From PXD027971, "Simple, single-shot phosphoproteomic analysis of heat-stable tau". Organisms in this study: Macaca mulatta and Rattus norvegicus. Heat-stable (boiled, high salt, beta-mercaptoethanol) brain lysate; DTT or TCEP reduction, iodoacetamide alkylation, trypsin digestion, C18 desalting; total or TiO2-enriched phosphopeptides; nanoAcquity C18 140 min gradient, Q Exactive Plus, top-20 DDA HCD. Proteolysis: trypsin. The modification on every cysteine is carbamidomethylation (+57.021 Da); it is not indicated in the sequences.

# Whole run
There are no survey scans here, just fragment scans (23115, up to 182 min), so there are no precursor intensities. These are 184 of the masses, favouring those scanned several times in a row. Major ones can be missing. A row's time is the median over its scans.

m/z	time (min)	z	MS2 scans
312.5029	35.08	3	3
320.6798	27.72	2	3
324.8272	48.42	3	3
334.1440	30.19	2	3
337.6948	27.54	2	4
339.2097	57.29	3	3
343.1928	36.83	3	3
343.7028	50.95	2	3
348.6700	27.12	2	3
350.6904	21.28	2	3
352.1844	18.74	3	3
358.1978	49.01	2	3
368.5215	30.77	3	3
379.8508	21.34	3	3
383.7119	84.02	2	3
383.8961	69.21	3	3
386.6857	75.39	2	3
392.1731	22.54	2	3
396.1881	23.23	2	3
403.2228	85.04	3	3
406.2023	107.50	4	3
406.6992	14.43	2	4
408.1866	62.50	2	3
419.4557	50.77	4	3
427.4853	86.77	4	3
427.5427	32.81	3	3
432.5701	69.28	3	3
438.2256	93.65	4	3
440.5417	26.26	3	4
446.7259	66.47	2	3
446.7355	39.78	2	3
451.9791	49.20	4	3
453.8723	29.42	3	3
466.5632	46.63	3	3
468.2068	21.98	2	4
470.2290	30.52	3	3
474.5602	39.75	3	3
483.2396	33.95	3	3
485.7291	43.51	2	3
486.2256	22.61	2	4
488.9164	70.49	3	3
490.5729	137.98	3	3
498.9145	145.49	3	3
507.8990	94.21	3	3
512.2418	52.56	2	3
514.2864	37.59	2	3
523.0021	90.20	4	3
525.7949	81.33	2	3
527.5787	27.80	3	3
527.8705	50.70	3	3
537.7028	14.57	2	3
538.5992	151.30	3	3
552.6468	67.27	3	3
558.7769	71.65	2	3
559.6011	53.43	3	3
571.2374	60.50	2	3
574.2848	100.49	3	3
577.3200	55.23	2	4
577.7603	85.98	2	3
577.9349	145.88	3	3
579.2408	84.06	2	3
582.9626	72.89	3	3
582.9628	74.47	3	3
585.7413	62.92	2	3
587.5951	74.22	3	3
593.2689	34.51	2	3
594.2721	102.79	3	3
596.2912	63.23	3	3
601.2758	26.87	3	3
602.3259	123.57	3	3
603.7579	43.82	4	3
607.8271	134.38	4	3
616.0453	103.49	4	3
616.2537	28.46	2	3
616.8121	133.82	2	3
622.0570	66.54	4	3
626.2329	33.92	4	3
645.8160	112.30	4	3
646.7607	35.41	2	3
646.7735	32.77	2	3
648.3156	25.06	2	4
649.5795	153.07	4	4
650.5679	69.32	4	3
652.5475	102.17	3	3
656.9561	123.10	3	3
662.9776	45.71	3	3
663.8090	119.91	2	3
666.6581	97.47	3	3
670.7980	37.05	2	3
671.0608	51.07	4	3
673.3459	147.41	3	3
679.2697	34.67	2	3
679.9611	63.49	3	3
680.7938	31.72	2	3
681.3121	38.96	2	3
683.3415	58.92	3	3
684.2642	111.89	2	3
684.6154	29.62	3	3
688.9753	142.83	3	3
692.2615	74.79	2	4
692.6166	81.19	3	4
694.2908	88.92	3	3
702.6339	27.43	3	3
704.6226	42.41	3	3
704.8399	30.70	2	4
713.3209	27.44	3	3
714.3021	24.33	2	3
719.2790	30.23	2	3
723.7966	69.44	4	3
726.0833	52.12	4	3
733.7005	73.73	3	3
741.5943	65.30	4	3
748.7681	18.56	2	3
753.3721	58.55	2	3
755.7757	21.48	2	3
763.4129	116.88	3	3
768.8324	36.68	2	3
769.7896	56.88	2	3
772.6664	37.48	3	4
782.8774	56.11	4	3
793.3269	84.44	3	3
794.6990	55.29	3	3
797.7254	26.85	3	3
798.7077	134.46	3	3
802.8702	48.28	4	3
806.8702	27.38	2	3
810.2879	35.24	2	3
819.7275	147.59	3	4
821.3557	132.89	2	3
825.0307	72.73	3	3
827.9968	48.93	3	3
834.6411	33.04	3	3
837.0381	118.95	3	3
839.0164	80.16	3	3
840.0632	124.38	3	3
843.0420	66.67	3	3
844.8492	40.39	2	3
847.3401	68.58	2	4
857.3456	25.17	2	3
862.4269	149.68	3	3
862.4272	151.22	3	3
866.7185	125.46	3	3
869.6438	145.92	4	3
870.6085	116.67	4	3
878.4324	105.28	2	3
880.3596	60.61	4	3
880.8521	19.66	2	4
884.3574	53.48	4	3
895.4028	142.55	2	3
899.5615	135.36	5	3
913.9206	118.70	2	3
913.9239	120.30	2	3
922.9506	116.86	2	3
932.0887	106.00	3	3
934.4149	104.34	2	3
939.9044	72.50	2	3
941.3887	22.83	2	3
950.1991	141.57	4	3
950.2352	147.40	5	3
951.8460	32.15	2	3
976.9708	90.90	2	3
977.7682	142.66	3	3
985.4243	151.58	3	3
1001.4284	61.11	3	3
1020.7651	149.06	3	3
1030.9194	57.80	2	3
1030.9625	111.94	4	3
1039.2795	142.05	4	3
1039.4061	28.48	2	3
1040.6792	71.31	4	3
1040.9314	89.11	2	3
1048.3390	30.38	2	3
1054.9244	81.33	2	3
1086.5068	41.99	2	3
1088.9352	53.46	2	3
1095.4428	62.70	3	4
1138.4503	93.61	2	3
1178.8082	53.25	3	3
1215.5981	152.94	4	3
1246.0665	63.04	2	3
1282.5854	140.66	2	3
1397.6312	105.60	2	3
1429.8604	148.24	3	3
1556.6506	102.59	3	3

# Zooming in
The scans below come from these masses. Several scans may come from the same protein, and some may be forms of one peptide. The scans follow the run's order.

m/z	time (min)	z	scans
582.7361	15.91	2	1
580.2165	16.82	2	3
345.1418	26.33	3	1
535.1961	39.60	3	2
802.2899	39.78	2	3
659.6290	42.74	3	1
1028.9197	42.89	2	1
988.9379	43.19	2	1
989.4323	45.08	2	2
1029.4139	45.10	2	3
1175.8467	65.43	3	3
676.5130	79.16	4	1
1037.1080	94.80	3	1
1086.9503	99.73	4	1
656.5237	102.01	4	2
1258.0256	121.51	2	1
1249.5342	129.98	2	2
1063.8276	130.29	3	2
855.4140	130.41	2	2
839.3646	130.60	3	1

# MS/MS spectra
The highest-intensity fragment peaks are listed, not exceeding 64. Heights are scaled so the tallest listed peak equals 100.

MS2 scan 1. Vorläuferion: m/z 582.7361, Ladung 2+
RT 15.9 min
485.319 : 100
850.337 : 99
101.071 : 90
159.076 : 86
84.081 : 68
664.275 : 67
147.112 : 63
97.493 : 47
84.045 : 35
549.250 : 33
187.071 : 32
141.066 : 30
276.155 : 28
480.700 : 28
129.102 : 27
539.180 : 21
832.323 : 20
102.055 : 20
Rank 1: GEQGEDGSEEK
Match probability: 0.99
Alternatives: none
Source protein: Secretogranin-1 (CHGB, A0A5F8A667)
Assigned peaks: Imm-E-H2O (84.045), Imm-K-NH3 (84.081), Imm-Q (101.071), Imm-E (102.055), y1-H2O (129.102), y1 (147.112), a2 (159.076), b2 (187.071), y2 (276.155), y9-H2O++ (480.700), y5 (549.250), y6 (664.275), y8-H2O (832.323), y8 (850.337)

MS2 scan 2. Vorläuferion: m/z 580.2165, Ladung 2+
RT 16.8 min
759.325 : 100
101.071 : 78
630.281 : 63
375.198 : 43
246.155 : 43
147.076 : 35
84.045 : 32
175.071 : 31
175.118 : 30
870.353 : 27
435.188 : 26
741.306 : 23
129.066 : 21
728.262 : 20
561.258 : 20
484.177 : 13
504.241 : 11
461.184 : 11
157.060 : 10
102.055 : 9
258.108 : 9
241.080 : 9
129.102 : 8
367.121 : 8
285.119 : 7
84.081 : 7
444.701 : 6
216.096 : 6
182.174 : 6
Rank 1: SSQES[Phospho]GEEAR
Match probability: 0.99
Alternatives: none
Source protein: Secretogranin-1 (CHGB, A0A5F8A667)
Assigned peaks: Imm-E-H2O (84.045), Imm-Q (101.071), Imm-E (102.055), a2 (147.076), b2-H2O (157.060), b2 (175.071), y1 (175.118), internal SQ (216.096), y2 (246.155), internal QE (258.108), b3-H2O (285.119), y3 (375.198), y8-H2O++ (484.177), y4 (504.241), y5 (561.258), y6-H3PO4 (630.281), y6 (728.262), y7-H3PO4 (759.325)

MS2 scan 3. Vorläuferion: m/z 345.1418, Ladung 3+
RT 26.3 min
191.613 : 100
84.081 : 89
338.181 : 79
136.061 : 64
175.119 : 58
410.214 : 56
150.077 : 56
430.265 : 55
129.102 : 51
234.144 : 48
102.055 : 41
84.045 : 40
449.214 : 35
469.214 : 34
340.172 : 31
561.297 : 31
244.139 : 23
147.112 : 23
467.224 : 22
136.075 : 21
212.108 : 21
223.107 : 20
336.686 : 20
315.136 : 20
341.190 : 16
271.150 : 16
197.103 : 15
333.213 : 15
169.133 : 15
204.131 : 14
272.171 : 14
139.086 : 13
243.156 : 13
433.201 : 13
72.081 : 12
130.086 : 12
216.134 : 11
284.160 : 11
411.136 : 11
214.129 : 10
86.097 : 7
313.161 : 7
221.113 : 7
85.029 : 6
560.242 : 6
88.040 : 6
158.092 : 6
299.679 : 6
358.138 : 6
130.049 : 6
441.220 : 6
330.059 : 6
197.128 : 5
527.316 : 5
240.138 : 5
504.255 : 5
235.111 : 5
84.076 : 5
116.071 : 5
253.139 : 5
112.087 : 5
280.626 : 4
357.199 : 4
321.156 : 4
Rank 1: GRGS[Phospho]EEYR
Match probability: 0.99
Alternatives: none
Source protein: Secretogranin-1 (CHGB, A0A5F8A667)
Assigned peaks: Imm-E-H2O (84.045), Imm-E (102.055), Imm-R-NH3 (112.087), Imm-Y (136.075), y1-NH3 (158.092), y1 (175.119), b2-NH3 (197.103), b2 (214.129), b5-H3PO4++ (235.111), a3 (243.156), b3-H2O (253.139), b3 (271.150), y2-NH3 (321.156), y2 (338.181), b4-H3PO4 (340.172), y3-H2O (449.214), y3 (467.224), b5-H3PO4 (469.214)

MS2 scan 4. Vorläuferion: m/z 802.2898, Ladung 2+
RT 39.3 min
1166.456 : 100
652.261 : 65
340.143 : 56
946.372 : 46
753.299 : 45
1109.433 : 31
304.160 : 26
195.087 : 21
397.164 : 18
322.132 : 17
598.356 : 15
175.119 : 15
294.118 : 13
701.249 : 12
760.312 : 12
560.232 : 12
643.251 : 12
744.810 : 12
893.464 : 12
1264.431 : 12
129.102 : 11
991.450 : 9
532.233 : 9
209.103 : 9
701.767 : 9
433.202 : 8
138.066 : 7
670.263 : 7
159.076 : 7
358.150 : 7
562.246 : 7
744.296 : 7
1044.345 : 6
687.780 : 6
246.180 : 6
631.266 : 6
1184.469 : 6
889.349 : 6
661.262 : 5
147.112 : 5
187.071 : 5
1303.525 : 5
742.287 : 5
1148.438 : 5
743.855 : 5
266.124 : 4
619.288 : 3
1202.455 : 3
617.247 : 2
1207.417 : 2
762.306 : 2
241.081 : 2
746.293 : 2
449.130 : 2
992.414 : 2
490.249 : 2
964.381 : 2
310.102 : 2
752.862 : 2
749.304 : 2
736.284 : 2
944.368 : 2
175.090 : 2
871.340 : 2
Rank 1: MAHGYGEES[Phospho]EEER
Match probability: 0.99
Alternatives: none
Source protein: Secretogranin-1 (CHGB, A0A5F8A667)
Assigned peaks: internal GE-CO (159.076), a2 (175.090), y1 (175.119), internal GE (187.071), internal HG (195.087), internal AH (209.103), internal AHG (266.124), y2 (304.160), b3-H2O (322.132), b3 (340.143), internal HGY (358.150), b4 (397.164), y3 (433.202), a5 (532.233), b5 (560.232), y4 (562.246), b6 (617.247), y5-H3PO4 (631.266), y11-H3PO4++ (652.261), y12-H3PO4++ (687.780), y11++ (701.249), b7 (746.293), p-H3PO4++ (753.299), y6-H3PO4 (760.312), y7-H3PO4 (889.349), y8-H3PO4 (946.372), y8 (1044.345), y9-H3PO4 (1109.433), y10-H3PO4 (1166.456), y9 (1207.417), y10 (1264.431), y11-H3PO4 (1303.525)

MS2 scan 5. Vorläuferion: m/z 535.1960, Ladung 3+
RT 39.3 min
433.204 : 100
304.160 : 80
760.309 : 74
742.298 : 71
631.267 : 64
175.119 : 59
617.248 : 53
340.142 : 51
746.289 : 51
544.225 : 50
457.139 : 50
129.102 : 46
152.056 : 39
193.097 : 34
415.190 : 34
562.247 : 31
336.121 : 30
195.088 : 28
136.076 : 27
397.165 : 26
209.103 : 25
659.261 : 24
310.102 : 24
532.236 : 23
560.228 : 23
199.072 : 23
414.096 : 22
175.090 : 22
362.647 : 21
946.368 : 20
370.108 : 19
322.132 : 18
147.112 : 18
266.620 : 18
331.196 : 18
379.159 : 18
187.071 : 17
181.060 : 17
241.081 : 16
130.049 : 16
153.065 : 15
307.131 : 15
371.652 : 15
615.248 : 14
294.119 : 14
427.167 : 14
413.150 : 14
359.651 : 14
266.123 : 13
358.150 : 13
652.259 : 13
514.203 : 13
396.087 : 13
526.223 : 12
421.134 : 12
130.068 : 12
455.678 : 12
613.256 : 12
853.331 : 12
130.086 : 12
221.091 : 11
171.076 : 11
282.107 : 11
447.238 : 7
The same neutral mass as scan 4, at another charge and at about the same time. Shared peaks include that scan's b4, b5, b6, b7, y1, y2, y3 and y4.
Rank 1: MAHGYGEES[Phospho]EEER
Match probability: 0.99
Alternatives: none
Source protein: Secretogranin-1 (CHGB, A0A5F8A667)
Assigned peaks: Imm-Y (136.076), a2 (175.090), y1 (175.119), internal GE (187.071), internal GY-CO (193.097), internal HG (195.088), internal AH (209.103), internal GY (221.091), internal AHG (266.123), y2 (304.160), b3-H2O (322.132), b3 (340.142), internal HGY (358.150), b4-H2O (379.159), b4 (397.165), y3-H2O (415.190), y6-NH3++ (421.134), y3 (433.204), a5 (532.236), b5 (560.228), y4 (562.247), b6 (617.248), y5-H3PO4 (631.267), y11-H3PO4++ (652.259), b7 (746.289), y6-H3PO4 (760.309), y8-H3PO4 (946.368)

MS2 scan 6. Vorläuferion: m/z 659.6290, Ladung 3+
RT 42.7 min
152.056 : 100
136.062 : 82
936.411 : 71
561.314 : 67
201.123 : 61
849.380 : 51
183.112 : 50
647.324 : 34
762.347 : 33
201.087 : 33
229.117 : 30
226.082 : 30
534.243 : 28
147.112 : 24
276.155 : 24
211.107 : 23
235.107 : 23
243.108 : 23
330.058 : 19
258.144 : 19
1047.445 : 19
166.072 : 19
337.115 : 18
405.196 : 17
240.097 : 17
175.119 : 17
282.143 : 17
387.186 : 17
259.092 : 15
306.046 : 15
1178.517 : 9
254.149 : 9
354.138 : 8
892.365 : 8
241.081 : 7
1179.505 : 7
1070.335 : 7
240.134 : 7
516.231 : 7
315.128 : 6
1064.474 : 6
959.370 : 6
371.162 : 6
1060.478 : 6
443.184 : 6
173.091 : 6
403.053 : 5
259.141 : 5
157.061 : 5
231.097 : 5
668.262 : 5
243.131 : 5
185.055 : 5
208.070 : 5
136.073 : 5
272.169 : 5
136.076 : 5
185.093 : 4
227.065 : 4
Rank 1: EVAENQQNQSSDLEEEK
Match probability: 0.99
Alternatives: none
Source protein: Erythrocyte membrane protein band 4.1 like 2 (EPB41L2, F7BWK5)
Assigned peaks: y1 (147.112), internal AE-CO (173.091), internal AE (201.087), a2 (201.123), b2-H2O (211.107), b2 (229.117), internal EE-CO (231.097), internal EE-H2O (241.081), internal NQ (243.108), internal LE (243.131), y2-H2O (258.144), internal EE (259.092), y2 (276.155), b3-H2O (282.143), internal AEN (315.128), y3-H2O (387.186), y3 (405.196), internal AENQ (443.184), y4-H2O (516.231), y4 (534.243), y5 (647.324), y6 (762.347), y7 (849.380), y8 (936.411), y9-NH3 (1047.445), y9 (1064.474), y10 (1178.517)

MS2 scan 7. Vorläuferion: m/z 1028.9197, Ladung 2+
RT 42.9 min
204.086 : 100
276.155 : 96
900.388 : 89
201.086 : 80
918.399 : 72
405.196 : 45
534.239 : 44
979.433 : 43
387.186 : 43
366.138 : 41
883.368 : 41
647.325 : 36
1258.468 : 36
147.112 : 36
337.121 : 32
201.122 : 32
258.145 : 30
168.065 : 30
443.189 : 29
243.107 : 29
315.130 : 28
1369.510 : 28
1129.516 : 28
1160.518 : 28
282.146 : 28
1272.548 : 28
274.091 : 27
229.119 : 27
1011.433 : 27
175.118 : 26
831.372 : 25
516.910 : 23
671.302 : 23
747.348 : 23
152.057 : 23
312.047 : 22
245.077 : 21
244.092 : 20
Against scan 6, the neutral mass is about 79.96 Da heavier. The peaks in common include that scan's b2, y1, y2, y3, y4 and y5. Moved by the same mass: that scan's y10 to 1258.468.
Rank 1: EVAENQQNQSS[Phospho]DLEEEK
Match probability: 0.80
Alternatives: EVAENQQNQS[Phospho]SDLEEEK (prob. 0.15)
These differ only in where the modification sits.
Source protein: Erythrocyte membrane protein band 4.1 like 2 (EPB41L2, F7BWK5)
Assigned peaks for the leading candidate: y1 (147.112), internal AE (201.086), a2 (201.122), b2 (229.119), internal NQ (243.107), internal EN (244.092), y2-H2O (258.145), y2 (276.155), b3-H2O (282.146), internal AEN (315.130), y3-H2O (387.186), y3 (405.196), internal AENQ (443.189), y4 (534.239), y5 (647.325), b6 (671.302), y7-H3PO4 (831.372), y8-H3PO4 (918.399), y10-H3PO4 (1160.518), y10 (1258.468), y11-NH3 (1369.510)

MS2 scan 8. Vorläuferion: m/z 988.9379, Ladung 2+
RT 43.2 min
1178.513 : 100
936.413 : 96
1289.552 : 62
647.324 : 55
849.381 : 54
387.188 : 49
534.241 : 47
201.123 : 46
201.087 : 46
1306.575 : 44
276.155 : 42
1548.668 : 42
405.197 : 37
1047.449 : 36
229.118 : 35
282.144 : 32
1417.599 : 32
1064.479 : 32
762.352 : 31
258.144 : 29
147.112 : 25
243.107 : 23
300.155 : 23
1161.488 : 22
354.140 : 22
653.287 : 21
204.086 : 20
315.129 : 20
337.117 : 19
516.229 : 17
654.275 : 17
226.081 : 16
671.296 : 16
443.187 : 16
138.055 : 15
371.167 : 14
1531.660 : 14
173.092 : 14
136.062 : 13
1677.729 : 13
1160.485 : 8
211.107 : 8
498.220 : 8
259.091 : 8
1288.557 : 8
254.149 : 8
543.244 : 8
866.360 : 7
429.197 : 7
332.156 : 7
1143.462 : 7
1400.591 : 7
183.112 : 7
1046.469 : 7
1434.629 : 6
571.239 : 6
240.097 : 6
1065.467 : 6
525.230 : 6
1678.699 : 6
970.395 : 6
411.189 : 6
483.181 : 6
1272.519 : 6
Same neutral mass as scan 6, at another charge and at about the same time. Shared peaks include scan 6's y3, y4, y5, y6, y7, y8, y9 and y10.
Rank 1: EVAENQQNQSSDLEEEK
Match probability: 0.99
Alternatives: none
Source protein: Erythrocyte membrane protein band 4.1 like 2 (EPB41L2, F7BWK5)
Assigned peaks: y1 (147.112), internal AE-CO (173.092), internal AE (201.087), a2 (201.123), b2-H2O (211.107), b2 (229.118), internal NQ (243.107), y2-H2O (258.144), internal EE (259.091), y2 (276.155), b3-H2O (282.144), b3 (300.155), internal AEN (315.129), internal NQQ (371.167), y3-H2O (387.188), y3 (405.197), b4-H2O (411.189), b4 (429.197), internal AENQ (443.187), y4-H2O (516.229), b5-H2O (525.230), y4 (534.241), b5 (543.244), y5 (647.324), b6-H2O (653.287), b6-NH3 (654.275), b6 (671.296), y6 (762.352), y7 (849.381), y15-NH3++ (866.360), y8 (936.413), y9-H2O (1046.469), y9-NH3 (1047.449), y9 (1064.479), y10-NH3 (1161.488), y10 (1178.513), y11-H2O (1288.557), y11-NH3 (1289.552), y11 (1306.575), y12-NH3 (1417.599), y12 (1434.629), y13-NH3 (1531.660), y13 (1548.668), y14 (1677.729)

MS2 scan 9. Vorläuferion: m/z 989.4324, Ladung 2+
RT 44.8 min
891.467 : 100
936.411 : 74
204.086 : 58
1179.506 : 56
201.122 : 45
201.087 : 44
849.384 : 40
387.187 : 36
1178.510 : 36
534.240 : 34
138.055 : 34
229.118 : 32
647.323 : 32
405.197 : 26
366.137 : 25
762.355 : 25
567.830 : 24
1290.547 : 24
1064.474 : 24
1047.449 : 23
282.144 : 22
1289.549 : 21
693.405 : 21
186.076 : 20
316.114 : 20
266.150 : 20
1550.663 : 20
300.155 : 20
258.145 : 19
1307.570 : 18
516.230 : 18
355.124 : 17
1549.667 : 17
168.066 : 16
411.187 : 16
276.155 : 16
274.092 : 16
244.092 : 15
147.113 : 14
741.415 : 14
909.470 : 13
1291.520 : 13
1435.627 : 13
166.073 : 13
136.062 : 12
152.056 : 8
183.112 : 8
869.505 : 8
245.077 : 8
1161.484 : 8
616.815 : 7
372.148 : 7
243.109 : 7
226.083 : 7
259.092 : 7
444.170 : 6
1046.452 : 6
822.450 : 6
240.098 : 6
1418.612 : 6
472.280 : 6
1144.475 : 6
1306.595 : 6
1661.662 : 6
Relative to scan 6, this peptide measures about 0.99 Da heavier. Shared peaks include scan 6's y2, y3, y4, y5, y6, y7, y8 and y9. Shifted by that mass: scan 6's y10 to 1179.506.
Rank 1: EVAENQQN[Deamidated]QSSDLEEEK
Match probability: 0.65
Alternatives: EVAENQQ[Deamidated]NQSSDLEEEK (prob. 0.25); EVAENQ[Deamidated]QNQSSDLEEEK (prob. 0.10)
These differ only in where the modification sits.
Source protein: Erythrocyte membrane protein band 4.1 like 2 (EPB41L2, F7BWK5)
Assigned peaks for the leading candidate: y1 (147.113), internal AE (201.087), a2 (201.122), internal EN-H2O (226.083), b2 (229.118), internal NQ (243.109), internal EN (244.092), y2-H2O (258.145), internal EE (259.092), y2 (276.155), b3-H2O (282.144), b3 (300.155), internal ENQ (372.148), y3-H2O (387.187), y3 (405.197), b4-H2O (411.187), y4-H2O (516.230), y4 (534.240), y5 (647.323), y6 (762.355), y7 (849.384), y8 (936.411), y9-H2O (1046.452), y9-NH3 (1047.449), y9 (1064.474), y10-H2O (1161.484), y10 (1179.506), y11-H2O (1289.549), y11-NH3 (1290.547), y11 (1307.570), y12-NH3 (1418.612), y12 (1435.627), y13 (1549.667), y13 iso1 (1550.663), y14-NH3 (1661.662)

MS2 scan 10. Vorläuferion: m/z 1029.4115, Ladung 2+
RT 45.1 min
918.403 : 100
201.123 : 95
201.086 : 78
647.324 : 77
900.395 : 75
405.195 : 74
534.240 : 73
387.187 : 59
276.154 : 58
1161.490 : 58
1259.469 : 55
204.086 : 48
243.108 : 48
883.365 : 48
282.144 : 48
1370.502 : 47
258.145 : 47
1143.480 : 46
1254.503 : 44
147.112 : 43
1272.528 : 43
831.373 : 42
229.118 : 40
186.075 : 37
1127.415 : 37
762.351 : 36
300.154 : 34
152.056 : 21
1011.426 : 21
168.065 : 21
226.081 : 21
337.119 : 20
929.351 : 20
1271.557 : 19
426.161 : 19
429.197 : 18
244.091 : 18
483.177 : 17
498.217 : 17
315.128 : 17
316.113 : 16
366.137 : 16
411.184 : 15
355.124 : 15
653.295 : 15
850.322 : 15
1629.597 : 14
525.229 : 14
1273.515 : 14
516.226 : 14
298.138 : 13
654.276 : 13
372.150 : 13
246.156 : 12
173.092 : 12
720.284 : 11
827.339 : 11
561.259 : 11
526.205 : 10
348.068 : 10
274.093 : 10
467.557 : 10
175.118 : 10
Relative to scan 6, the neutral mass is about 80.94 Da heavier. Recurring here: scan 6's b2, y1, y2, y3, y4, y5 and y6. Moved by the same mass: that scan's y10 to 1259.469.
Rank 1: EVAENQQN[Deamidated]QSS[Phospho]DLEEEK
Match probability: 0.80
Alternatives: EVAENQQNQ[Deamidated]SS[Phospho]DLEEEK (prob. 0.10)
Source protein: Erythrocyte membrane protein band 4.1 like 2 (EPB41L2, F7BWK5)
Assigned peaks for the leading candidate: y1 (147.112), internal AE-CO (173.092), internal AE (201.086), a2 (201.123), internal EN-H2O (226.081), b2 (229.118), internal NQ (243.108), internal EN (244.091), y2-H2O (258.145), y2 (276.154), b3-H2O (282.144), b3 (300.154), internal AEN (315.128), internal ENQ (372.150), y3-H2O (387.187), y3 (405.195), b4-H2O (411.184), b4 (429.197), y4-H2O (516.226), b5-H2O (525.229), y4 (534.240), y5 (647.324), b6-H2O (653.295), b6-NH3 (654.276), y6 (762.351), y7-H3PO4 (831.373), y8-H3PO4 (918.403), y7 (929.351), y9-NH3 (1127.415), y10-H3PO4 (1161.490), y10 (1259.469), y11-NH3 (1370.502)

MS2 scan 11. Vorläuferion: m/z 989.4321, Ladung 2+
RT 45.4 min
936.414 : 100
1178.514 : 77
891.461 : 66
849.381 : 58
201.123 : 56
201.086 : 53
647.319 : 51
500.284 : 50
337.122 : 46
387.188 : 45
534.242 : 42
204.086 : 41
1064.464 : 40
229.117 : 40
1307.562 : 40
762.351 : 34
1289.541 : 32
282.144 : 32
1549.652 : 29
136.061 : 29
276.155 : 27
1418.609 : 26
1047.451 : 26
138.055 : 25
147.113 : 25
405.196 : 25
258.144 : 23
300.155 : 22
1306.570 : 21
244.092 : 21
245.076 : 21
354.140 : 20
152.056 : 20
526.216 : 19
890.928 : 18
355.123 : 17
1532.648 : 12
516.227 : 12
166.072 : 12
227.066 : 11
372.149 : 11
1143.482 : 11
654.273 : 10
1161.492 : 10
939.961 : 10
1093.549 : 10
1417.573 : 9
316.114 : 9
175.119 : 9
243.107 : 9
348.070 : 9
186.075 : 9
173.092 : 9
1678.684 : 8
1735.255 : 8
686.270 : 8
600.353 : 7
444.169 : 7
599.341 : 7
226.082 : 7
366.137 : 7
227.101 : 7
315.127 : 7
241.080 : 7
Relative to scan 6, the neutral mass is about 0.98 Da heavier. Recurring here: scan 6's y3, y4, y5, y6, y7, y8, y9 and y10.
Rank 1: EVAEN[Deamidated]QQNQSSDLEEEK
Match probability: 0.75
Alternatives: EVAENQ[Deamidated]QNQSSDLEEEK (prob. 0.20)
These differ only in where the modification sits.
Source protein: Erythrocyte membrane protein band 4.1 like 2 (EPB41L2, F7BWK5)
Assigned peaks for the leading candidate: y1 (147.113), internal AE-CO (173.092), internal AE (201.086), a2 (201.123), internal EN[Deamidated]-H2O (227.066), b2 (229.117), internal QN (243.107), internal N[Deamidated]Q (244.092), internal EN[Deamidated] (245.076), y2-H2O (258.144), y2 (276.155), b3-H2O (282.144), b3 (300.155), internal AEN[Deamidated] (316.114), internal N[Deamidated]QQ (372.149), y3-H2O (387.188), y3 (405.196), internal AEN[Deamidated]Q (444.169), y4-H2O (516.227), b5-H2O (526.216), y4 (534.242), y5 (647.319), b6-H2O (654.273), y6 (762.351), y7 (849.381), y8 (936.414), y9-NH3 (1047.451), y9 (1064.464), y10-NH3 (1161.492), y10 (1178.514), y11-NH3 (1289.541), y11 (1306.570), y13 (1549.652), y14 (1678.684)

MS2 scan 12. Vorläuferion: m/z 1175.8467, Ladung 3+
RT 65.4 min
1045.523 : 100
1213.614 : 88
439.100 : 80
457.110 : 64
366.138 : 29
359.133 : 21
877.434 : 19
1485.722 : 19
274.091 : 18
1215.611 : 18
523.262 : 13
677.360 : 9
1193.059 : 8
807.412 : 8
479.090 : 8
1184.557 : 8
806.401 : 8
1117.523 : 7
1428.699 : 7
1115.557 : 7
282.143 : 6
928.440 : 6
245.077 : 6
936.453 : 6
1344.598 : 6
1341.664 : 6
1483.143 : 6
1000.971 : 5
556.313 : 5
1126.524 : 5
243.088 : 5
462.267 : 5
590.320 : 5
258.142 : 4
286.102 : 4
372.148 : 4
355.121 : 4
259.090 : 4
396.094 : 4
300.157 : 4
Rank 1: EVAENQQN[Deamidated]QS[Phospho]SDLEEEKGSQPAPAAESQSSLR picked at isotope +1
Match probability: 0.20
Alternatives: EVAEN[Deamidated]QQNQS[Phospho]SDLEEEKGSQPAPAAESQSSLR picked at isotope +1 (prob. 0.20); EVAENQQNQSS[Phospho]DLEEEKGSQPAPAAESQSSLR picked at isotope +2 (prob. 0.20); EVAENQQNQS[Phospho]SDLEEEKGSQPAPAAESQSSLR picked at isotope +2 (prob. 0.15)
Source protein: Erythrocyte membrane protein band 4.1 like 2 (EPB41L2, F7BWK5), if the peptide is right
Assigned peaks for the leading candidate: internal EK (258.142), internal EE (259.090), b3-H2O (282.143), b3 (300.157), internal ENQ (372.148), y4 (462.267), y10++ (523.262), y5 (590.320), y6 (677.360), y7 (806.401), y16++ (807.412), y8 (877.434), y18++ (936.453), y19++ (1000.971), y10 (1045.523), y23-H3PO4++ (1193.059), y12 (1213.614), y13 (1341.664), y14 (1428.699), b28-H3PO4++ (1483.143), y15 (1485.722)

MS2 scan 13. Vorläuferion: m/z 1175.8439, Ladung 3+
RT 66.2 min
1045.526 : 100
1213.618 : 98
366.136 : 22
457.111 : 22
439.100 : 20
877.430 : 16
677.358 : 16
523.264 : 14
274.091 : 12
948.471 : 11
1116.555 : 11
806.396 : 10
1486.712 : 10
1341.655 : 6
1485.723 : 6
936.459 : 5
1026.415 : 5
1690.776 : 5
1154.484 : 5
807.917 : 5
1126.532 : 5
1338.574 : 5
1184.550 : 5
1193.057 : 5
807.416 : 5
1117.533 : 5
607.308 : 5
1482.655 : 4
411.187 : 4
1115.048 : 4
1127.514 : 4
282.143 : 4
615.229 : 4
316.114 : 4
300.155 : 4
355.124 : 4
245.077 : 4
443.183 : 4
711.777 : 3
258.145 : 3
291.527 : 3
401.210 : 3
Rank 1: EVAENQQN[Deamidated]QS[Phospho]SDLEEEKGSQPAPAAESQSSLR picked at isotope +1
Match probability: 0.20
Alternatives: EVAEN[Deamidated]QQNQS[Phospho]SDLEEEKGSQPAPAAESQSSLR picked at isotope +1 (prob. 0.15); EVAENQQNQSS[Phospho]DLEEEKGSQPAPAAESQSSLR picked at isotope +2 (prob. 0.15); EVAENQQNQS[Phospho]SDLEEEKGSQPAPAAESQSSLR picked at isotope +2 (prob. 0.15)
Source protein: Erythrocyte membrane protein band 4.1 like 2 (EPB41L2, F7BWK5), if the peptide is right
Assigned peaks for the leading candidate: internal EK (258.145), b3-H2O (282.143), b3 (300.155), internal KGSQ (401.210), b4-H2O (411.187), y10++ (523.264), y12++ (607.308), y6 (677.358), y7 (806.396), y16++ (807.416), y16++ iso1 (807.917), y8 (877.430), y18++ (936.459), y9 (948.471), y10 (1045.526), y21++ (1115.048), y11 (1116.555), y23-H3PO4++ (1193.057), y12 (1213.618), y13 (1341.655), y27-H2O++ (1482.655), y15 (1485.723)

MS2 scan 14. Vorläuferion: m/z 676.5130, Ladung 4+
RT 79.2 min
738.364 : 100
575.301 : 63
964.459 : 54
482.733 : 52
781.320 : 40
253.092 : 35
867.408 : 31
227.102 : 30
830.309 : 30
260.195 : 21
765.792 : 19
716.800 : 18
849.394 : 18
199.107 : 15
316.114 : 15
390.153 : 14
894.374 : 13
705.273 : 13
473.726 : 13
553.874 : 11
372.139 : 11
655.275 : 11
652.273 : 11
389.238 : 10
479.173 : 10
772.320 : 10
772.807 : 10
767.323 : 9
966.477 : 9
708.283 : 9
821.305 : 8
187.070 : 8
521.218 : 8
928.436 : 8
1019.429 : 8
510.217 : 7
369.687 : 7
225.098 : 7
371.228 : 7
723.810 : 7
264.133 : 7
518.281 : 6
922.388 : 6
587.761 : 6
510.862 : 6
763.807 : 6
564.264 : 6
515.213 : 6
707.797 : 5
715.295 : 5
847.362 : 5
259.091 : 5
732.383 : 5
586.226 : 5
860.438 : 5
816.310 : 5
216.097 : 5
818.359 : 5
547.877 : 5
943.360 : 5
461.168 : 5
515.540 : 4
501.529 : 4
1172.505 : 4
Rank 1: DHHS[Phospho]THYRAS[Phospho]EEEPEYGEEIK
Match probability: 0.30
Alternatives: DHHSTHY[Phospho]RAS[Phospho]EEEPEYGEEIK (prob. 0.30); DHHST[Phospho]HYRAS[Phospho]EEEPEYGEEIK (prob. 0.15); DHHS[Phospho]THY[Phospho]RASEEEPEYGEEIK (prob. 0.10)
These differ only in where the modification sits.
Source protein: Secretogranin-1 (CHGB, A0A5F8A667)
Assigned peaks for the leading candidate: internal GE (187.070), internal EP-CO (199.107), a2 (225.098), internal EP (227.102), b2 (253.092), internal EE (259.091), y2 (260.195), internal GEE (316.114), y6++ (369.687), y3-H2O (371.228), y3 (389.238), b3 (390.153), y8-H2O++ (473.726), internal EYGE (479.173), y8++ (482.733), y4 (518.281), y5 (575.301), internal PEYGEE (705.273), y6 (738.364), b13-H3PO4++ (821.305), y7-H2O (849.394), y7 (867.408), y8 (964.459)

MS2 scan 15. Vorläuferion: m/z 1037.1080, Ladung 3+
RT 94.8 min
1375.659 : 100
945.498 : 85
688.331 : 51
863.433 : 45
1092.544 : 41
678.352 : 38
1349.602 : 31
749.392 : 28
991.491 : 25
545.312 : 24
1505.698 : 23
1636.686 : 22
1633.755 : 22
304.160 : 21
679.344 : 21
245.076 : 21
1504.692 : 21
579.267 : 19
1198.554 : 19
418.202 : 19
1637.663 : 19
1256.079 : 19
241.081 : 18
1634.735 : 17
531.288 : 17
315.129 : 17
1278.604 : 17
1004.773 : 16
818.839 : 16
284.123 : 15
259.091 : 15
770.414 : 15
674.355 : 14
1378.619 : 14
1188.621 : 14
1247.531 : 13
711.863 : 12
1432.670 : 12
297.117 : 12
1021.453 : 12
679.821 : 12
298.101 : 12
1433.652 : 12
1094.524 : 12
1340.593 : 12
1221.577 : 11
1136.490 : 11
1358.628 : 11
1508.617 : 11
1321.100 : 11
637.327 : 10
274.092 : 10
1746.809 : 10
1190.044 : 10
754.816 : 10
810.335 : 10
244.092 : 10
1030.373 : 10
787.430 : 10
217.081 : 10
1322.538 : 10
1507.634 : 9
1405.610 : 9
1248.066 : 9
Rank 1: GEQGEDGS[Phospho]EEKHLEEPGETQNAFLNER
Match probability: 0.99
Alternatives: none
Source protein: Secretogranin-1 (CHGB, A0A5F8A667)
Assigned peaks: internal ED-CO (217.081), internal EE-H2O (241.081), internal NE (244.092), internal ED (245.076), internal EE (259.091), internal EPG (284.123), b3-H2O (297.117), b3-NH3 (298.101), y2 (304.160), b3 (315.129), y3 (418.202), y4 (531.288), y5 (678.352), y12-NH3++ (679.821), y12++ (688.331), y6 (749.392), b15-H3PO4++ (818.839), y7 (863.433), y8 (991.491), y9 (1092.544), y21-H3PO4++ (1198.554), y10 (1221.577), y21++ (1247.531), y22-H3PO4++ (1256.079), y11 (1278.604), y12-NH3 (1358.628), y12 (1375.659), y13 (1504.692), y13 iso1 (1505.698), b14-H3PO4 (1507.634), y14 (1633.755), b15-H3PO4 (1636.686), y15 (1746.809)

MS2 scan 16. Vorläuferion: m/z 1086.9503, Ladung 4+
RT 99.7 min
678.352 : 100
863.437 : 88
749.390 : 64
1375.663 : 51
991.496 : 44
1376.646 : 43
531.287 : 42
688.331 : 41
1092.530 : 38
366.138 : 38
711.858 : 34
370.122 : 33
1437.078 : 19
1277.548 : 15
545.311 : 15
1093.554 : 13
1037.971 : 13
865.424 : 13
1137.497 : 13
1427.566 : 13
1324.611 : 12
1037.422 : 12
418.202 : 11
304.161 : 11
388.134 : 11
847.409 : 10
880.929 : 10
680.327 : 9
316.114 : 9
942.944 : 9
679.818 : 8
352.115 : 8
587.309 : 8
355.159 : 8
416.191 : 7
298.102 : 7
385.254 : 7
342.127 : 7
Compared with scan 15, the neutral mass is about 1235.47 Da heavier. Recurring here: scan 15's y4, y5, y6, y7, y8, y9, y12 and y12++.
Rank 1: EEEEGENYQKGEQGEDGS[Phospho]EEKHLEEPGETQNAFLNER
Match probability: 0.75
Alternatives: EEEEGENY[Phospho]QKGEQGEDGSEEKHLEEPGETQNAFLNER (prob. 0.15)
These differ only in where the modification sits.
Source protein: Secretogranin-1 (CHGB, A0A5F8A667)
Assigned peaks for the leading candidate: internal EEG-H2O (298.102), y2 (304.161), internal EEG (316.114), b3-H2O (370.122), b3 (388.134), y3 (418.202), y4 (531.287), y5 (678.352), y12-NH3++ (679.818), y12++ (688.331), y6 (749.390), y7 (863.437), y8 (991.496), y9 (1092.530), y12 (1375.663)

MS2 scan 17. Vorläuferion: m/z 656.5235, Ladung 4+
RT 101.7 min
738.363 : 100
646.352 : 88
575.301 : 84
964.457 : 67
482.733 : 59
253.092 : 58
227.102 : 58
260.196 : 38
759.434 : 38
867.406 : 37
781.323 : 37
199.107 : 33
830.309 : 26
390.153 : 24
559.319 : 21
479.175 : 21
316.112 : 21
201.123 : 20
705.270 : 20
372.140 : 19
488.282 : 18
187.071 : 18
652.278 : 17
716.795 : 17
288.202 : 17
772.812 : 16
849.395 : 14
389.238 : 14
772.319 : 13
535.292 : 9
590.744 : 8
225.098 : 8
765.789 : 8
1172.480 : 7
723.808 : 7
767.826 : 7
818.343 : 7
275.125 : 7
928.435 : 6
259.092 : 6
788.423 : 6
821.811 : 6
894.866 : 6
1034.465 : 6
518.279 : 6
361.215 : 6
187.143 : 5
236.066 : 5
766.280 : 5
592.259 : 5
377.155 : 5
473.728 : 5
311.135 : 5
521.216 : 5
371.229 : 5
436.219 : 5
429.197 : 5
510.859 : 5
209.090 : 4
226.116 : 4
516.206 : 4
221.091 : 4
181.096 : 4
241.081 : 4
Rank 1: DHHS[Phospho]THYRASEEEPEYGEEIK
Match probability: 0.40
Alternatives: DHHSTHYRAS[Phospho]EEEPEYGEEIK (prob. 0.35); DHHST[Phospho]HYRASEEEPEYGEEIK (prob. 0.20)
These differ only in where the modification sits.
Source protein: Secretogranin-1 (CHGB, A0A5F8A667)
Assigned peaks for the leading candidate: internal GE (187.071), internal EP-CO (199.107), internal EP-H2O (209.090), internal YG (221.091), a2 (225.098), internal EP (227.102), internal EE-H2O (241.081), b2 (253.092), internal EE (259.092), y2 (260.196), internal HH (275.125), internal GEE (316.112), y3-H2O (371.229), b8+++ (372.140), y3 (389.238), b3 (390.153), internal GEEI (429.197), y8-H2O++ (473.728), internal EYGE (479.175), y8++ (482.733), b12+++ (510.859), y4 (518.279), y5 (575.301), internal PEYGEE (705.270), b12-H3PO4++ (716.795), y6 (738.363), b12++ (765.789), b13-H3PO4++ (781.323), b13++ (830.309), y7-H2O (849.395), y7 (867.406), y8 (964.457)

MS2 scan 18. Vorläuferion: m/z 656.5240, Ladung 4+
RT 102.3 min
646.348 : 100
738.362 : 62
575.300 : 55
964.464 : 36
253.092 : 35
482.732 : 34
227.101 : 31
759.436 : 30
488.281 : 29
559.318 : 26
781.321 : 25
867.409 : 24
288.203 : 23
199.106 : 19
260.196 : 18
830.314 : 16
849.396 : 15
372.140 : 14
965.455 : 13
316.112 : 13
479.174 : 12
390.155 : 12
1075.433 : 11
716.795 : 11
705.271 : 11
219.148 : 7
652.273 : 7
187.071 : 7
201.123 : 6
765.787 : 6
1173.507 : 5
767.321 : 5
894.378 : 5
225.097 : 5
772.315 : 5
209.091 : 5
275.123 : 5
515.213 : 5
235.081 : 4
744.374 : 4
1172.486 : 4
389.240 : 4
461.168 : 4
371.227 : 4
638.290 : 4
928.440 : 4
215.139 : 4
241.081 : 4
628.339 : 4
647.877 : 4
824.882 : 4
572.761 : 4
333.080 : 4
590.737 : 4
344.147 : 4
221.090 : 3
Rank 1: DHHSTHYRAS[Phospho]EEEPEYGEEIK
Match probability: 0.35
Alternatives: DHHS[Phospho]THYRASEEEPEYGEEIK (prob. 0.35); DHHST[Phospho]HYRASEEEPEYGEEIK (prob. 0.20)
These differ only in where the modification sits.
Source protein: Secretogranin-1 (CHGB, A0A5F8A667)
Assigned peaks for the leading candidate: internal GE (187.071), internal EP-CO (199.106), internal EP-H2O (209.091), internal YG (221.090), a2 (225.097), internal EP (227.101), b2-H2O (235.081), b2 (253.092), y2 (260.196), internal HH (275.123), internal GEE (316.112), y3-H2O (371.227), b3-H2O (372.140), y3 (389.240), b3 (390.155), internal EYGE (479.174), y8++ (482.732), y5 (575.300), p-NH3++++ (652.273), internal PEYGEE (705.271), b12-H3PO4++ (716.795), y6 (738.362), b12++ (765.787), b13-H3PO4++ (781.321), b13++ (830.314), y7-H2O (849.396), y7 (867.409), b15-H3PO4++ (894.378), y8 (964.464)

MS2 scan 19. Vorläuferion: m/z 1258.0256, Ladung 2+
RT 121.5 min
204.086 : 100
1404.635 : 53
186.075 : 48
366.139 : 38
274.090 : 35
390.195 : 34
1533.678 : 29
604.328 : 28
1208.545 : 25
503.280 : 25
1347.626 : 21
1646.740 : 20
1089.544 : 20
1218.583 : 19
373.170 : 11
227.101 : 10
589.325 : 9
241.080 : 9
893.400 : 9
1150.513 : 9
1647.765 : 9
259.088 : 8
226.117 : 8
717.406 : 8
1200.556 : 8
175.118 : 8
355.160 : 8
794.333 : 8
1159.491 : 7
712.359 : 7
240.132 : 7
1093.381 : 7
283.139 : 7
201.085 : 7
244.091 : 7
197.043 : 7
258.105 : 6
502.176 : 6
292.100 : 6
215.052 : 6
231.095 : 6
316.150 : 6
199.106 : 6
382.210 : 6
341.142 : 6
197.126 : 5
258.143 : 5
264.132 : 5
Rank 1: DNM[Oxidation]DDNFLEGEEENELTLNEK picked at isotope +1
Match probability: 0.60
Alternatives: DN[Deamidated]M[Oxidation]DDNFLEGEEENELTLNEK (prob. 0.15); DNM[Oxidation]DDN[Deamidated]FLEGEEENELTLNEK (prob. 0.15)
A deamidated peptide is hard to tell from a heavier isotope of the unmodified one.
Source protein: Secretogranin-1 (CHGB, A0A5F8A667)
Assigned peaks for the leading candidate: y2-H2O (258.143), y3-NH3 (373.170), y3 (390.195), internal EEEN (502.176), y4 (503.280), y5 (604.328), y6 (717.406), y9 (1089.544), b9-NH3 (1093.381), y10-H2O (1200.556), y10 (1218.583), y11 (1347.626), y12 (1404.635), y13 (1533.678), y14 (1646.740)

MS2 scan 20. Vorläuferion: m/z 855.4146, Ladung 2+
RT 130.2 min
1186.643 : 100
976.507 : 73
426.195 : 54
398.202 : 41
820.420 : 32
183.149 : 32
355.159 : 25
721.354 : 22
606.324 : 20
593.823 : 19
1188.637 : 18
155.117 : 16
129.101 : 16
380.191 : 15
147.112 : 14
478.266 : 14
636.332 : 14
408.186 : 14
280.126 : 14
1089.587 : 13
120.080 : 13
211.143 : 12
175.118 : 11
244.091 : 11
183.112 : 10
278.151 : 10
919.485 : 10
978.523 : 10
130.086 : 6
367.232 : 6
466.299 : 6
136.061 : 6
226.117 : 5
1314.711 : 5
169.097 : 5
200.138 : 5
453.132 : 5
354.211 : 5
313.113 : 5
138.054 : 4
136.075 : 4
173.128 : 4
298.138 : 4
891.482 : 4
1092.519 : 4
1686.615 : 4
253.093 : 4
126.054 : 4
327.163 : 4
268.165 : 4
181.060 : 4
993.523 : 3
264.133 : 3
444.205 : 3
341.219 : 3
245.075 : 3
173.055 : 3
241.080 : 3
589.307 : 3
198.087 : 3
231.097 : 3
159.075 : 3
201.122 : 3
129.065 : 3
Rank 1: S[Phospho]LDGAPIGVVDQSLMK
Match probability: 0.99
Alternatives: none
Source protein: Erythrocyte membrane protein band 4.1 like 2 (EPB41L2, F7BWK5)
Assigned peaks: internal GA (129.065), y1-H2O (129.101), y1-NH3 (130.086), y1 (147.112), internal AP (169.097), internal DG (173.055), internal SL-CO (173.128), b2-H3PO4 (183.112), internal PI-CO (183.149), internal SL (201.122), internal PI (211.143), internal GAP (226.117), internal DQ (244.091), a2 (253.093), internal PIG (268.165), y2 (278.151), b3-H3PO4 (298.138), b4-H3PO4 (355.159), internal PIGV (367.232), b5-H3PO4 (426.195), internal DQSL (444.205), b4 (453.132), internal PIGVV (466.299), y4 (478.266), y11++ (593.823), y5 (606.324), b7-H3PO4 (636.332), y6 (721.354), y7 (820.420), b10-H3PO4 (891.482), y8 (919.485), y9 (976.507), y10 (1089.587), y11 (1186.643), y13 (1314.711)

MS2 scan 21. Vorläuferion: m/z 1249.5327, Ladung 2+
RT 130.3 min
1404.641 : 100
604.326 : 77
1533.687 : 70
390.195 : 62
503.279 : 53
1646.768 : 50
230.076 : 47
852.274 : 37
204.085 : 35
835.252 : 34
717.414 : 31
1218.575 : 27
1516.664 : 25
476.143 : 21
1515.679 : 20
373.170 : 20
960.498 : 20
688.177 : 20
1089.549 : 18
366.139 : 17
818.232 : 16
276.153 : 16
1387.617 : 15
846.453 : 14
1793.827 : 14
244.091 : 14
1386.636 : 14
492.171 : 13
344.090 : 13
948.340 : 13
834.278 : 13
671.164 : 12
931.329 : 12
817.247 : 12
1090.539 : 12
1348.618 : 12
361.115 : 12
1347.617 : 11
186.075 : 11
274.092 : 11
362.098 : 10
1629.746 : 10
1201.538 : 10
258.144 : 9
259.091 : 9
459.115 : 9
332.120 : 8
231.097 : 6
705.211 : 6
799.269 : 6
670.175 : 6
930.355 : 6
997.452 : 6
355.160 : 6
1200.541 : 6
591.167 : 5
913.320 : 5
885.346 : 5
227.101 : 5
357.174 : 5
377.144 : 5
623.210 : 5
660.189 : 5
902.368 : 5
Rank 1: DNMDDNFLEGEEENELTLNEK
Match probability: 0.99
Alternatives: none
Source protein: Secretogranin-1 (CHGB, A0A5F8A667)
Assigned peaks: b2 (230.076), internal EE-CO (231.097), internal EN (244.091), y2-H2O (258.144), internal EE (259.091), y2 (276.153), b3-NH3 (344.090), internal NEL (357.174), b3 (361.115), internal MDD (362.098), y3-NH3 (373.170), internal DNF (377.144), y3 (390.195), b4-NH3 (459.115), b4 (476.143), internal DDNF (492.171), y4 (503.279), b5 (591.167), y5 (604.326), b6-NH3 (688.177), b6 (705.211), y6 (717.414), b7-NH3 (835.252), y7 (846.453), b7 (852.274), b8-NH3 (948.340), y8 (960.498), y10-NH3 (1201.538), y10 (1218.575), y11 (1347.617), y11 iso1 (1348.618), y12-H2O (1386.636), y12-NH3 (1387.617), y12 (1404.641), y13-H2O (1515.679), y13-NH3 (1516.664), y13 (1533.687), y14-NH3 (1629.746), y14 (1646.768), y15 (1793.827)

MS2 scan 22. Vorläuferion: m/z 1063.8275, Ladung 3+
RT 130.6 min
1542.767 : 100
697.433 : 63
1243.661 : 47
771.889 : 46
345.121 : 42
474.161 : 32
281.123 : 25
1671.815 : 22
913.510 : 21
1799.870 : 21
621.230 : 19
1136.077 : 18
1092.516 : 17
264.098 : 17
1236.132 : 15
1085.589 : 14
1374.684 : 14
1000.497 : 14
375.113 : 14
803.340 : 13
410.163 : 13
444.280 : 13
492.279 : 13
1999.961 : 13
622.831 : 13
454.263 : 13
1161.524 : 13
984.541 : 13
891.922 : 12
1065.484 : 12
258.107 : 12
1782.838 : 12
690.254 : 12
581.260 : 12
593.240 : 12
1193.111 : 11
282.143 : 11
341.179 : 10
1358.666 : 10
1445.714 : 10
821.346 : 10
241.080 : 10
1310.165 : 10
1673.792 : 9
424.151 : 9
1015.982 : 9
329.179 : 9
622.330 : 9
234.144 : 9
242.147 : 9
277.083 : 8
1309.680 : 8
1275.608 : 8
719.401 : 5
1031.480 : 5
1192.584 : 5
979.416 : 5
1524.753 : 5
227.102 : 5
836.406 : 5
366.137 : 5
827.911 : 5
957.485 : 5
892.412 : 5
Rank 1: SQM[Oxidation]EFSISALSIQEPS[Phospho]N[Deamidated]GTTASEPRPLSK
Match probability: 0.70
Alternatives: S[Phospho]QM[Oxidation]EFSISALSIQEPSNGTTASEPRPLSK picked at isotope +1 (prob. 0.15)
Source protein: Uncharacterized protein C1orf198 isoform 1 (C1orf198, H9F4N1)
Assigned peaks for the leading candidate: y2 (234.144), internal SIQ (329.179), b3-H2O (345.121), internal M[Oxidation]EF (424.151), y4 (444.280), b4-H2O (474.161), b5-H2O (621.230), y12++ (622.330), y12++ iso1 (622.831), y6 (697.433), b7-H2O (821.346), y8 (913.510), b9-H2O (979.416), y9 (984.541), y19-H2O++ (1031.480), y10 (1085.589), y12 (1243.661), b13-CH4SO (1374.684), y15-H3PO4 (1524.753)

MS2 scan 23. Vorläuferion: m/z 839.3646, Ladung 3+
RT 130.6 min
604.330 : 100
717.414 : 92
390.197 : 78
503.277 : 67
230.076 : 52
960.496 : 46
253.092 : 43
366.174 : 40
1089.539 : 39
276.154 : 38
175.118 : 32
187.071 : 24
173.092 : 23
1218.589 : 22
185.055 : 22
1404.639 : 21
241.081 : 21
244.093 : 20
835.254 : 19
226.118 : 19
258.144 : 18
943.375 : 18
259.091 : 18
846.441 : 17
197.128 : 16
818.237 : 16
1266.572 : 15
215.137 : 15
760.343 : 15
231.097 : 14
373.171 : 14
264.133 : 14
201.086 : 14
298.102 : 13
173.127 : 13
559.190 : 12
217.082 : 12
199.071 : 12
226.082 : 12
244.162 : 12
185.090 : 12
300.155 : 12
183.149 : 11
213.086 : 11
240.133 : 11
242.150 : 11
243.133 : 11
Rank 1: DNM[Oxidation]DDNFLEGEEENELTLNEK picked at isotope +2
Match probability: 0.90
Alternatives: DNM[Oxidation]DDN[Deamidated]FLEGEEENELTLNEK picked at isotope +1 (prob. 0.10)
A deamidated peptide is hard to tell from a heavier isotope of the unmodified one.
Source protein: Secretogranin-1 (CHGB, A0A5F8A667)
Assigned peaks for the leading candidate: internal EG (187.071), internal LT-H2O (197.128), internal LT (215.137), internal EN-H2O (226.082), b2 (230.076), internal EE-CO (231.097), internal EE-H2O (241.081), internal LE (243.133), internal EN (244.093), y2-H2O (258.144), internal EE (259.091), y2 (276.154), internal LEG (300.155), y3-NH3 (373.171), y3 (390.197), y4 (503.277), y5 (604.330), y6 (717.414), y7 (846.441), y8 (960.496), y9 (1089.539), y10 (1218.589), y12 (1404.639)

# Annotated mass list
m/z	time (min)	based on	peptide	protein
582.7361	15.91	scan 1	GEQGEDGSEEK	CHGB
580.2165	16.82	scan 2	SSQES[Phospho]GEEAR	CHGB
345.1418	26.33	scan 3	GRGS[Phospho]EEYR	CHGB
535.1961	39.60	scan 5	MAHGYGEES[Phospho]EEER	CHGB
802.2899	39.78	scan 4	MAHGYGEES[Phospho]EEER	CHGB
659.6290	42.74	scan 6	EVAENQQNQSSDLEEEK	EPB41L2
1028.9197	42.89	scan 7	EVAENQQNQSS[Phospho]DLEEEK (site uncertain)	EPB41L2
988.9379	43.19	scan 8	EVAENQQNQSSDLEEEK	EPB41L2
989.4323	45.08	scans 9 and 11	EVAEN[Deamidated]QQNQSSDLEEEK (site uncertain)	EPB41L2
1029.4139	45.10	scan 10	EVAENQQN[Deamidated]QSS[Phospho]DLEEEK (uncertain)	EPB41L2
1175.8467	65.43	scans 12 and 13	EVAENQQN[Deamidated]QS[Phospho]SDLEEEKGSQPAPAAESQSSLR picked at isotope +1 (only a guess)	EPB41L2, if the peptide is right
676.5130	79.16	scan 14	DHHS[Phospho]THYRAS[Phospho]EEEPEYGEEIK (site uncertain)	CHGB
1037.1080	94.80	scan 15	GEQGEDGS[Phospho]EEKHLEEPGETQNAFLNER	CHGB
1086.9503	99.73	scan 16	EEEEGENYQKGEQGEDGS[Phospho]EEKHLEEPGETQNAFLNER (site uncertain)	CHGB
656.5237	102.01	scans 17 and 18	DHHS[Phospho]THYRASEEEPEYGEEIK (site uncertain)	CHGB
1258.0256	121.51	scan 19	DNM[Oxidation]DDNFLEGEEENELTLNEK picked at isotope +1 (uncertain)	CHGB
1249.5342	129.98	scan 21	DNMDDNFLEGEEENELTLNEK	CHGB
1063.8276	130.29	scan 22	SQM[Oxidation]EFSISALSIQEPS[Phospho]N[Deamidated]GTTASEPRPLSK (modification uncertain)	C1orf198
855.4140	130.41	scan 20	S[Phospho]LDGAPIGVVDQSLMK	EPB41L2
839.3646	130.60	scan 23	DNM[Oxidation]DDNFLEGEEENELTLNEK picked at isotope +2	CHGB

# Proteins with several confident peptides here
- Scans 1, 2, 3, 4, 5, 14, 15, 16, 17, 18, 19, 21 and 23: 8 peptides of Secretogranin-1 (CHGB, A0A5F8A667). These scans cover residues 219-255, 288-297, 379-399, 417-424, 450-462 and 593-613 of its 730 residues.
- Scans 6, 7, 8, 9, 10, 11 and 20: 2 peptides of Erythrocyte membrane protein band 4.1 like 2 (EPB41L2, F7BWK5). These scans cover residues 29-45 and 543-558 of its 1050 residues. Scans 12 and 13 may belong here too.